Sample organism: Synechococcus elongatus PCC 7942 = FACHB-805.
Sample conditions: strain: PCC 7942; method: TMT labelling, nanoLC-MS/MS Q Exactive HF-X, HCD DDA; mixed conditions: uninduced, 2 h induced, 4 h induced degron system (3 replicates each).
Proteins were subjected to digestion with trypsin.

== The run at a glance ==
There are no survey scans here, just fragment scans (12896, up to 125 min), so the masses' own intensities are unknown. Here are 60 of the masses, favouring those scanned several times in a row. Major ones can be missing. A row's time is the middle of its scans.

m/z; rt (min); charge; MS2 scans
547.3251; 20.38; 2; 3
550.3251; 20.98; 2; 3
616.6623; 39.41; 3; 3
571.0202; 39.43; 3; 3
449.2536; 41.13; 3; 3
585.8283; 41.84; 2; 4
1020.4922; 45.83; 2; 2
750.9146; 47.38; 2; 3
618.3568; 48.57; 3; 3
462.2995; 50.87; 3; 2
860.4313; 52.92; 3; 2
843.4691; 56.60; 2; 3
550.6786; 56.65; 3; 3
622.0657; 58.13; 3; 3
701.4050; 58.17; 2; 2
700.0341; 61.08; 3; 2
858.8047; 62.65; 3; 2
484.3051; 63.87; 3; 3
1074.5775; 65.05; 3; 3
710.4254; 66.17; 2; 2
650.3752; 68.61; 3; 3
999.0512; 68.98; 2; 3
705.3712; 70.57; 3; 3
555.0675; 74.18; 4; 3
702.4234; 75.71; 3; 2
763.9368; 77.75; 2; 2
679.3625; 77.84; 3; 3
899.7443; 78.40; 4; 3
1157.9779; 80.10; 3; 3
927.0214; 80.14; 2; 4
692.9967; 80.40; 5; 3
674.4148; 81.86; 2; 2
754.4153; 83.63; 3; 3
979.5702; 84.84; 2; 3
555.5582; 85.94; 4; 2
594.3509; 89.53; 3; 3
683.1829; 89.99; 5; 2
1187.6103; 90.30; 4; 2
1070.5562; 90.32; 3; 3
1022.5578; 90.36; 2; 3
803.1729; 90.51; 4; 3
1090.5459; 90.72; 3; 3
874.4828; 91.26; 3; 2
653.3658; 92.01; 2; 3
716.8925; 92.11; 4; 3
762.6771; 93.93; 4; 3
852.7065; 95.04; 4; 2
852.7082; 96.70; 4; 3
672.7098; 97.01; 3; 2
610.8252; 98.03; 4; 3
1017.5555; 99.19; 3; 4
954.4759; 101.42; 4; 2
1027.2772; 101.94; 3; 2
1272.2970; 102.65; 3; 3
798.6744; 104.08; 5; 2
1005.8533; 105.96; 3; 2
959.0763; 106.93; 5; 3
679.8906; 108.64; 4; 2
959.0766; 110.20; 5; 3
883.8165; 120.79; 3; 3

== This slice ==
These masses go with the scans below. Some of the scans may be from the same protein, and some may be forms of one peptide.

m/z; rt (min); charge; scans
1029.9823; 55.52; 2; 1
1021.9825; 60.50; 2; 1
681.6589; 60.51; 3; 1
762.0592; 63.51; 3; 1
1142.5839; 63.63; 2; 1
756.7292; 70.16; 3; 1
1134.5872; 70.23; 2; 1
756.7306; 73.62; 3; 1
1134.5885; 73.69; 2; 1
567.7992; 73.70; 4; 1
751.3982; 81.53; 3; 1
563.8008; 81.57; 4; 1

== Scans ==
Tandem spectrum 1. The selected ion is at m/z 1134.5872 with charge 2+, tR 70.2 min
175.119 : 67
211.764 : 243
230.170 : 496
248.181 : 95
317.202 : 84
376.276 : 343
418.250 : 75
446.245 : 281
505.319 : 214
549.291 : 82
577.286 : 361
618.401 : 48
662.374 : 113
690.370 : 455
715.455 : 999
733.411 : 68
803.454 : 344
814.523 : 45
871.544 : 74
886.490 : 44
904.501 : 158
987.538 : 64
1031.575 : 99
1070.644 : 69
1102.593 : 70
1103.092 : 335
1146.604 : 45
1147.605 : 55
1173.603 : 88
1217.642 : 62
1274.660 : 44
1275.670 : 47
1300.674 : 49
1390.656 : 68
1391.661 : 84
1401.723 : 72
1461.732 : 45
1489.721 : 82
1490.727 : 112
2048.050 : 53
Fragment ions: 376.276: y1 +K[TMT6plex] | 505.319: y2 +E | 618.401: y3 +I | 715.455: y4 +P | 814.523: y5 +V | 871.544: y6 +G | 1031.575: y7 +C[Carbamidomethyl] | 1146.604: y8 +D | 1217.642: y9 +A | 317.202: b1 +[TMT6plex]-S | 446.245: b2 +E | 577.286: b3 +M | 690.370: b4 +L | 803.454: b5 +L | 904.501: b6 +T | 1300.674: y10-CH4SO | 1401.723: y11-CH4SO | 886.490: b6-H2O | 987.538: b7-CH4SO | 1173.603: b9-CH4SO | 1390.656: b11-CH4SO | 1489.721: b12-CH4SO | 418.250: a2 | 549.291: a3 | 662.374: a4 | 1102.593: parent-CH4SO++ | 230.170: tag ion | 1147.605: y8 isotope | 1391.661: b11-CH4SO isotope | 1490.727: b12-CH4SO isotope
Interpretation: [TMT6plex]-SEMLLTM[Oxidation]ADC[Carbamidomethyl]GVPIEK[TMT6plex]
Probability: 99%
Protein: Glutamine synthetase (Synpcc7942_2156, Q31L83)

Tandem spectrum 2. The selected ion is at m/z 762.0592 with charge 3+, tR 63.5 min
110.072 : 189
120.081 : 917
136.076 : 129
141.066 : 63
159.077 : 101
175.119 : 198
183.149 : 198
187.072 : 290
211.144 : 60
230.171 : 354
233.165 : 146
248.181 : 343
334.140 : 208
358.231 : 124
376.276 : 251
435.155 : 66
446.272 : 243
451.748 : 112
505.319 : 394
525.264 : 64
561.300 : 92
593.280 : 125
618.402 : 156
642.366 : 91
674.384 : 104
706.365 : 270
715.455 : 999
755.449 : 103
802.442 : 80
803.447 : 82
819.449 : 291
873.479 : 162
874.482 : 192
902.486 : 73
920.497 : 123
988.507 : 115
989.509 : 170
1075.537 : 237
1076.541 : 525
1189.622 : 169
Relative to scan 1, the neutral mass is about 16.00 Da heavier. Recurring here: that scan's y1, y2, y3 and y4. Moved by the same mass: scan 1's b3 to 593.280, b4 to 706.365, b5 to 819.449, b6 to 920.497.
Fragment ions: 376.276: y1 +K[TMT6plex] | 505.319: y2 +E | 618.402: y3 +I | 715.455: y4 +P | 358.231: y4++ | 593.280: b3 +[TMT6plex]-SEM[Oxidation] | 706.365: b4 +L | 819.449: b5 +L | 920.497: b6 +T | 642.366: b4-CH4SO | 755.449: b5-CH4SO | 902.486: b6-H2O | 435.155: int(TM[Oxidation]AD) | 230.171: tag ion
Interpretation: [TMT6plex]-SEM[Oxidation]LLTM[Oxidation]ADC[Carbamidomethyl]GVPIEK[TMT6plex]
Probability: 99%
Protein: Glutamine synthetase (Synpcc7942_2156, Q31L83)

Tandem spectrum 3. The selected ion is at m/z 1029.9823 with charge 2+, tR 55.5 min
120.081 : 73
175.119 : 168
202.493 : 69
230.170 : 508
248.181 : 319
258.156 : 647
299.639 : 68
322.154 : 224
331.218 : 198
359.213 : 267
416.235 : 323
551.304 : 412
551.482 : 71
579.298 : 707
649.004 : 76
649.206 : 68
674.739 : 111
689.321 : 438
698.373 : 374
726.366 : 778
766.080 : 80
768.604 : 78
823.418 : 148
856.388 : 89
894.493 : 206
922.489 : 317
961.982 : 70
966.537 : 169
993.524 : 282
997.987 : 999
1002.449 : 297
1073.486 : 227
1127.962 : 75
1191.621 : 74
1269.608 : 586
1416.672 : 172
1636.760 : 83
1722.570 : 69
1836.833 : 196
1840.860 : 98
Fragment ions: 175.119: y1 +R | 322.154: y2 +M[Oxidation] | 359.213: b1 +[TMT6plex]-E | 416.235: b2 +G | 579.298: b3 +Y | 726.366: b4 +F | 823.418: b5 +P | 922.489: b6 +V | 993.524: b7 +A | 1191.621: b9 +PT | 258.156: y2-CH4SO | 689.321: y6-CH4SO | 1002.449: y9-CH4SO | 1073.486: y10-CH4SO | 1269.608: y12-CH4SO | 1416.672: y13-CH4SO | 1636.760: y15-CH4SO | 331.218: a1 | 551.304: a3 | 698.373: a4 | 894.493: a6 | 997.987: parent-CH4SO++ | 120.081: F immonium | 230.170: tag ion
Interpretation: [TMT6plex]-EGYFPVAPTDTSQDM[Oxidation]R
Probability: 99%
Protein: Glutamine synthetase (Synpcc7942_2156, Q31L83)

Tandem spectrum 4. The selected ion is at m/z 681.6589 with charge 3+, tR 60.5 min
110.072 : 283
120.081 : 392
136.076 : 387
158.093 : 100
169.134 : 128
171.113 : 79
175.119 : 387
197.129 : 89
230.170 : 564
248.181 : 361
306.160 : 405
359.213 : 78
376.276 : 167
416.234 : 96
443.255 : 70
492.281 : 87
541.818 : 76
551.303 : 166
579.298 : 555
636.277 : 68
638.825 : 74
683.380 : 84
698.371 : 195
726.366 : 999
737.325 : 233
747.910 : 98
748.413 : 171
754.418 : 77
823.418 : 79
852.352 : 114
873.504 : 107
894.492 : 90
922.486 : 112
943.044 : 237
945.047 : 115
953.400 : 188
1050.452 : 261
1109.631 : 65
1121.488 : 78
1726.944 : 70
Relative to scan 3, this peptide measures about 16.00 Da lighter. The peaks in common include scan 3's b1, b2, b3, b4, b5, b6 and y1. Moved by the same mass: that scan's y2 to 306.160.
Fragment ions: 175.119: y1 +R | 306.160: y2 +M | 636.277: y5 +SQD | 737.325: y6 +T | 852.352: y7 +D | 953.400: y8 +T | 1050.452: y9 +P | 1121.488: y10 +A | 359.213: b1 +[TMT6plex]-E | 416.234: b2 +G | 579.298: b3 +Y | 726.366: b4 +F | 823.418: b5 +P | 922.486: b6 +V | 158.093: y1-NH3 | 551.303: a3 | 698.371: a4 | 894.492: a6 | 169.134: int(PV-CO) | 171.113: int(VA) | 197.129: int(PV) | 120.081: F immonium | 136.076: Y immonium | 230.170: tag ion
Interpretation: [TMT6plex]-EGYFPVAPTDTSQDMR
Probability: 99%
Protein: Glutamine synthetase (Synpcc7942_2156, Q31L83)

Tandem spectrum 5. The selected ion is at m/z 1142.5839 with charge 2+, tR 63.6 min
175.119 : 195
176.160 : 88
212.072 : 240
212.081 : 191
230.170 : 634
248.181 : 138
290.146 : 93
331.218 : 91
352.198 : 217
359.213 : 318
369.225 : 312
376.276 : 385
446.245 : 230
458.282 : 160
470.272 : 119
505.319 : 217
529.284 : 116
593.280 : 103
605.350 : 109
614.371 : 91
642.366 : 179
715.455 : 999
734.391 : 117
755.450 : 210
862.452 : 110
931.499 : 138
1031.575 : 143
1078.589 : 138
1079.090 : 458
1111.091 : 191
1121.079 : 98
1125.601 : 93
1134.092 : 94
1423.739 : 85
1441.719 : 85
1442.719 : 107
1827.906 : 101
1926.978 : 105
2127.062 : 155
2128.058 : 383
The same neutral mass as scan 2, in a different charge state and at about the same time. Shared peaks include scan 2's b3, y1, y2 and y4.
Fragment ions: 376.276: y1 +K[TMT6plex] | 505.319: y2 +E | 715.455: y4 +PI | 1031.575: y7 +C[Carbamidomethyl]GV | 446.245: b2 +[TMT6plex]-SE | 593.280: b3 +M[Oxidation] | 529.284: b3-CH4SO | 642.366: b4-CH4SO | 755.450: b5-CH4SO | 230.170: tag ion
Interpretation: [TMT6plex]-SEM[Oxidation]LLTM[Oxidation]ADC[Carbamidomethyl]GVPIEK[TMT6plex]
Probability: 90%
Protein: Glutamine synthetase (Synpcc7942_2156, Q31L83)

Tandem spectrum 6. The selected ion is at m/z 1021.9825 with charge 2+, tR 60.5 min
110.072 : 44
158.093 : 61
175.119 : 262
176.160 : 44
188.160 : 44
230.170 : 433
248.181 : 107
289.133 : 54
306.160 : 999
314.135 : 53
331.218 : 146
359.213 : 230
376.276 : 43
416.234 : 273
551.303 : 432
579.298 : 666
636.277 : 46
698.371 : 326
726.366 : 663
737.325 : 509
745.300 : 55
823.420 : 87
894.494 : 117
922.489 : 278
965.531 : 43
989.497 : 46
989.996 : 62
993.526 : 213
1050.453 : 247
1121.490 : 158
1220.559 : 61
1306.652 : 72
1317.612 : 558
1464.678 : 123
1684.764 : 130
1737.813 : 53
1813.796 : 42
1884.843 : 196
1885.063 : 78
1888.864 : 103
Same neutral mass as scan 4, at another charge and at about the same time. Recurring here: that scan's b5, b6, y1, y2, y5, y6, y9 and y10.
Fragment ions: 175.119: y1 +R | 306.160: y2 +M | 636.277: y5 +SQD | 737.325: y6 +T | 1050.453: y9 +PTD | 1121.490: y10 +A | 1220.559: y11 +V | 1317.612: y12 +P | 1464.678: y13 +F | 1684.764: y15 +GY | 359.213: b1 +[TMT6plex]-E | 416.234: b2 +G | 579.298: b3 +Y | 726.366: b4 +F | 823.420: b5 +P | 922.489: b6 +V | 993.526: b7 +A | 1306.652: b10 +PTD | 1737.813: b14 | 158.093: y1-NH3 | 289.133: y2-NH3 | 331.218: a1 | 551.303: a3 | 698.371: a4 | 894.494: a6 | 965.531: a7 | 314.135: int(PTD) | 230.170: tag ion
Interpretation: [TMT6plex]-EGYFPVAPTDTSQDMR
Probability: 99%
Protein: Glutamine synthetase (Synpcc7942_2156, Q31L83)

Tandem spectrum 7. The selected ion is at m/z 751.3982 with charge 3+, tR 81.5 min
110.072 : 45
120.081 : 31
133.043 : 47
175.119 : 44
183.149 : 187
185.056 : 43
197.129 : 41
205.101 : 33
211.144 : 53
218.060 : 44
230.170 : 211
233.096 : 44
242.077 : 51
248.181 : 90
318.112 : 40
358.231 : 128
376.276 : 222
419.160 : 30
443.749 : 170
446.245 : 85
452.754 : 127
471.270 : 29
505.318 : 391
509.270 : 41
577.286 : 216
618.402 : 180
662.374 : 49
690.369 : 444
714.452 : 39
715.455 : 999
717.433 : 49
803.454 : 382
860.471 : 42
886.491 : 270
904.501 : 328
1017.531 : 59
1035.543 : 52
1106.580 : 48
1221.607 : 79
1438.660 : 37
Compared with scan 1, the neutral mass is about 15.99 Da lighter. The peaks in common include that scan's b3, b4, b5, b6, y1, y2, y3 and y4.
Fragment ions: 376.276: y1 +K[TMT6plex] | 505.318: y2 +E | 618.402: y3 +I | 715.455: y4 +P | 358.231: y4++ | 446.245: b2 +[TMT6plex]-SE | 577.286: b3 +M | 690.369: b4 +L | 803.454: b5 +L | 904.501: b6 +T | 1035.543: b7 +M | 1106.580: b8 +A | 1221.607: b9 +D | 1438.660: b11 +C[Carbamidomethyl]G | 886.491: b6-H2O | 1017.531: b7-H2O | 662.374: a4 | 183.149: int(PI-CO) | 197.129: int(VP) | 205.101: int(TM-CO) | 211.144: int(PI) | 218.060: int(C[Carbamidomethyl]G) | 233.096: int(TM) | 318.112: int(MAD) | 419.160: int(TMAD) | 133.043: C(cam) immonium | 230.170: tag ion
Interpretation: [TMT6plex]-SEMLLTMADC[Carbamidomethyl]GVPIEK[TMT6plex]
Probability: 99%
Protein: Glutamine synthetase (Synpcc7942_2156, Q31L83)

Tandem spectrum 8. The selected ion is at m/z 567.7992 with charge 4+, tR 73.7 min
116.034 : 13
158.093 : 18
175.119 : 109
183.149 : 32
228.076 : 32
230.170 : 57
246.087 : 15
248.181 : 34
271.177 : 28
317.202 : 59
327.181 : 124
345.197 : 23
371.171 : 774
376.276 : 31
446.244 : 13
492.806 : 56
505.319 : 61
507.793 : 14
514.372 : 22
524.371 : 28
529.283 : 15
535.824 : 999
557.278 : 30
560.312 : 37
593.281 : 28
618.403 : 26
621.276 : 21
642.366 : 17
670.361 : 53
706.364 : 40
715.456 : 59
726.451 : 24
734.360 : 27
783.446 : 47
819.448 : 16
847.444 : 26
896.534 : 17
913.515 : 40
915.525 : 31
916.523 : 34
Same neutral mass as scan 1, in a different charge state, but 3 min later. A modification may sit on another residue here, which would move the fragments between the two sites. The peaks in common include that scan's b1, b2, y1, y2, y3 and y4.
Fragment ions: 376.276: y1 +K[TMT6plex] | 505.319: y2 +E | 618.403: y3 +I | 715.456: y4 +P | 317.202: b1 +[TMT6plex]-S | 446.244: b2 +E | 593.281: b3 +M[Oxidation] | 706.364: b4 +L | 819.448: b5 +L | 529.283: b3-CH4SO | 642.366: b4-CH4SO | 230.170: tag ion
Interpretation: [TMT6plex]-SEM[Oxidation]LLTMADC[Carbamidomethyl]GVPIEK[TMT6plex]
Probability: 90%
Protein: Glutamine synthetase (Synpcc7942_2156, Q31L83)
Probably co-isolated: [TMT6plex]-DM[Oxidation]EIILR/2 at m/z 567.82, with 175.119: y1 | 514.372: y4 | 621.276: b3 | 734.360: b4 | 847.444: b5

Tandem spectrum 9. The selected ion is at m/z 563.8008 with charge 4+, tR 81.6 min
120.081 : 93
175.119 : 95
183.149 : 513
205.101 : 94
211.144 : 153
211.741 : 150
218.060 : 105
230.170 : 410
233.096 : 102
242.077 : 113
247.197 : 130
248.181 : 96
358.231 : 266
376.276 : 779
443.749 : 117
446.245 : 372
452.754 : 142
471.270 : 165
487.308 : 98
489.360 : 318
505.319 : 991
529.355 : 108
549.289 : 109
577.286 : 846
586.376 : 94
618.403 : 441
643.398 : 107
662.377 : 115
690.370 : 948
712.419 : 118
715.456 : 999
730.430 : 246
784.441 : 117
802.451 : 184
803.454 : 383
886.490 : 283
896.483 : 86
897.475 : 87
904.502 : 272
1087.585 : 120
The same neutral mass as scan 7, at another charge and at about the same time. Recurring here: that scan's b4, b5, b6, y1, y2, y3, y4 and y4++.
Fragment ions: 376.276: y1 +K[TMT6plex] | 505.319: y2 +E | 618.403: y3 +I | 715.456: y4 +P | 358.231: y4++ | 446.245: b2 +[TMT6plex]-SE | 577.286: b3 +M | 690.370: b4 +L | 803.454: b5 +L | 904.502: b6 +T | 487.308: y2-H2O | 886.490: b6-H2O | 549.289: a3 | 662.377: a4 | 183.149: int(PI-CO) | 205.101: int(TM-CO) | 211.144: int(PI) | 218.060: int(C[Carbamidomethyl]G) | 233.096: int(TM) | 230.170: tag ion
Interpretation: [TMT6plex]-SEMLLTMADC[Carbamidomethyl]GVPIEK[TMT6plex]
Probability: 99%
Protein: Glutamine synthetase (Synpcc7942_2156, Q31L83)
Probably co-isolated: [TMT6plex]-SLVGGSIEDLLK[TMT6plex]/3 at m/z 563.68, with 489.360: y2 | 529.355: b3 | 586.376: b4 | 643.398: b5 | 730.430: b6 | 1087.585: b9

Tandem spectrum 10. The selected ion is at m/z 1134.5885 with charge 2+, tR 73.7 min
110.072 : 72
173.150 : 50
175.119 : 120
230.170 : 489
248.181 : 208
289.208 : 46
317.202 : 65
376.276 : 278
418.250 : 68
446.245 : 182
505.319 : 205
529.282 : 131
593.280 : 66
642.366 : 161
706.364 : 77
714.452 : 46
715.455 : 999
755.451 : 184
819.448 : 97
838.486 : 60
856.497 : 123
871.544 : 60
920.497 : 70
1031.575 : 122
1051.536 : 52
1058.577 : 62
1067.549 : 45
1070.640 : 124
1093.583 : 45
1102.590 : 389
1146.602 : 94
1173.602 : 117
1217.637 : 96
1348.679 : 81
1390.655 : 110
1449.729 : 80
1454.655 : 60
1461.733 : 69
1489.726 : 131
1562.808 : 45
The same precursor as scan 1, but 3 min later. A modification may sit on another residue here, which would move the fragments between the two sites. The peaks in common include that scan's b2, y1, y2, y4, y6, y7, y8 and y9.
Fragment ions: 376.276: y1 +K[TMT6plex] | 505.319: y2 +E | 715.455: y4 +PI | 871.544: y6 +GV | 1031.575: y7 +C[Carbamidomethyl] | 1146.602: y8 +D | 1217.637: y9 +A | 1348.679: y10 +M | 1449.729: y11 +T | 1562.808: y12 +L | 317.202: b1 +[TMT6plex]-S | 446.245: b2 +E | 593.280: b3 +M[Oxidation] | 706.364: b4 +L | 819.448: b5 +L | 920.497: b6 +T | 1051.536: b7 +M | 1454.655: b11 | 529.282: b3-CH4SO | 642.366: b4-CH4SO | 755.451: b5-CH4SO | 856.497: b6-CH4SO | 1058.577: b8-CH4SO | 1173.602: b9-CH4SO | 1390.655: b11-CH4SO | 1489.726: b12-CH4SO | 289.208: a1 | 418.250: a2 | 1102.590: parent-CH4SO++ | 230.170: tag ion
Interpretation: [TMT6plex]-SEM[Oxidation]LLTMADC[Carbamidomethyl]GVPIEK[TMT6plex]
Probability: 99%
Protein: Glutamine synthetase (Synpcc7942_2156, Q31L83)

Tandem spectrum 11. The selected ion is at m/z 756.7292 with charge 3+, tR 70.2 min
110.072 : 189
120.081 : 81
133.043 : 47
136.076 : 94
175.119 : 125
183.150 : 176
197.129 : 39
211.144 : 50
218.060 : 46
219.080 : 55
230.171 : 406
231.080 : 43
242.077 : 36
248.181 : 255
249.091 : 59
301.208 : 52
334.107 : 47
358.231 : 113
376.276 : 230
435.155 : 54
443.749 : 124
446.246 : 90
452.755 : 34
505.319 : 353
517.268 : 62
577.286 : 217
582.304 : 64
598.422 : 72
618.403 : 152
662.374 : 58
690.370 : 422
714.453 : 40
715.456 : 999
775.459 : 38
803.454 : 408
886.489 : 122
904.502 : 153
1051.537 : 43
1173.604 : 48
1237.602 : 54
Same neutral mass as scan 8, at another charge, but 4 min earlier. A modification may sit on another residue here, which would move the fragments between the two sites. Shared peaks include that scan's b2, y1, y2, y3 and y4.
Fragment ions: 376.276: y1 +K[TMT6plex] | 505.319: y2 +E | 618.403: y3 +I | 715.456: y4 +P | 358.231: y4++ | 446.246: b2 +[TMT6plex]-SE | 577.286: b3 +M | 690.370: b4 +L | 803.454: b5 +L | 904.502: b6 +T | 1051.537: b7 +M[Oxidation] | 1237.602: b9 +AD | 886.489: b6-H2O | 1173.604: b9-CH4SO | 662.374: a4 | 775.459: a5 | 183.150: int(PI-CO) | 197.129: int(VP) | 211.144: int(PI) | 218.060: int(C[Carbamidomethyl]G) | 219.080: int(M[Oxidation]A) | 231.080: int(TM[Oxidation]-H2O) | 249.091: int(TM[Oxidation]) | 334.107: int(M[Oxidation]AD) | 435.155: int(TM[Oxidation]AD) | 133.043: C(cam) immonium | 230.171: tag ion
Interpretation: [TMT6plex]-SEMLLTM[Oxidation]ADC[Carbamidomethyl]GVPIEK[TMT6plex]
Probability: 99%
Protein: Glutamine synthetase (Synpcc7942_2156, Q31L83)

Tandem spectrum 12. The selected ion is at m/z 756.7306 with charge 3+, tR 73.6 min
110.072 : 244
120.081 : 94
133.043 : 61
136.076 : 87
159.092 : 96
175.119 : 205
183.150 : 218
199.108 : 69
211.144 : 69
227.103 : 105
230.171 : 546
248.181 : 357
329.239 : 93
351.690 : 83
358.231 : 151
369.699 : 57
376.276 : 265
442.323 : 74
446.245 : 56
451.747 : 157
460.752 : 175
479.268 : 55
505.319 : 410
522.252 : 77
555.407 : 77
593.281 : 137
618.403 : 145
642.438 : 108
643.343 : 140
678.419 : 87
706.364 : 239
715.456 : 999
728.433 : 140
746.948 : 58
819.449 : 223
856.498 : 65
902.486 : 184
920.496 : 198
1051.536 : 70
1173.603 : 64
The same neutral mass as scan 8, at another charge and at about the same time. Shared peaks include scan 8's b2, b3, b4, b5, y1, y2, y3 and y4.
Fragment ions: 376.276: y1 +K[TMT6plex] | 505.319: y2 +E | 618.403: y3 +I | 715.456: y4 +P | 358.231: y4++ | 446.245: b2 +[TMT6plex]-SE | 593.281: b3 +M[Oxidation] | 706.364: b4 +L | 819.449: b5 +L | 920.496: b6 +T | 1051.536: b7 +M | 856.498: b6-CH4SO | 902.486: b6-H2O | 1173.603: b9-CH4SO | 183.150: int(PI-CO) | 211.144: int(PI) | 133.043: C(cam) immonium | 230.171: tag ion
Interpretation: [TMT6plex]-SEM[Oxidation]LLTMADC[Carbamidomethyl]GVPIEK[TMT6plex]
Probability: 99%
Protein: Glutamine synthetase (Synpcc7942_2156, Q31L83)

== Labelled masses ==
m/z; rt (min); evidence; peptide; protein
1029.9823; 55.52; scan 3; [TMT6plex]-EGYFPVAPTDTSQDM[Oxidation]R; Glutamine synthetase (Q31L83)
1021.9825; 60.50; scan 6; [TMT6plex]-EGYFPVAPTDTSQDMR; Glutamine synthetase (Q31L83)
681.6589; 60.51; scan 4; [TMT6plex]-EGYFPVAPTDTSQDMR; Glutamine synthetase (Q31L83)
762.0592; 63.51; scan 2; [TMT6plex]-SEM[Oxidation]LLTM[Oxidation]ADC[Carbamidomethyl]GVPIEK[TMT6plex]; Glutamine synthetase (Q31L83)
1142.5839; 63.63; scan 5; [TMT6plex]-SEM[Oxidation]LLTM[Oxidation]ADC[Carbamidomethyl]GVPIEK[TMT6plex]; Glutamine synthetase (Q31L83)
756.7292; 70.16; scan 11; [TMT6plex]-SEMLLTM[Oxidation]ADC[Carbamidomethyl]GVPIEK[TMT6plex]; Glutamine synthetase (Q31L83)
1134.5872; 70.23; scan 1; [TMT6plex]-SEMLLTM[Oxidation]ADC[Carbamidomethyl]GVPIEK[TMT6plex]; Glutamine synthetase (Q31L83)
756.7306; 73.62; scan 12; [TMT6plex]-SEM[Oxidation]LLTMADC[Carbamidomethyl]GVPIEK[TMT6plex]; Glutamine synthetase (Q31L83)
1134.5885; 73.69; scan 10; [TMT6plex]-SEM[Oxidation]LLTMADC[Carbamidomethyl]GVPIEK[TMT6plex]; Glutamine synthetase (Q31L83)
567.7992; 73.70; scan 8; [TMT6plex]-SEM[Oxidation]LLTMADC[Carbamidomethyl]GVPIEK[TMT6plex]; Glutamine synthetase (Q31L83)
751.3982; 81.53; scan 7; [TMT6plex]-SEMLLTMADC[Carbamidomethyl]GVPIEK[TMT6plex]; Glutamine synthetase (Q31L83)
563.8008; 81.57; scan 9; [TMT6plex]-SEMLLTMADC[Carbamidomethyl]GVPIEK[TMT6plex]; Glutamine synthetase (Q31L83)

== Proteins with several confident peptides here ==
- Scans 1, 2, 3, 4, 5, 6, 7, 8, 9, 10, 11 and 12: 2 peptides of Glutamine synthetase (Synpcc7942_2156, Q31L83). These scans cover residues 180-211 of its 473 residues.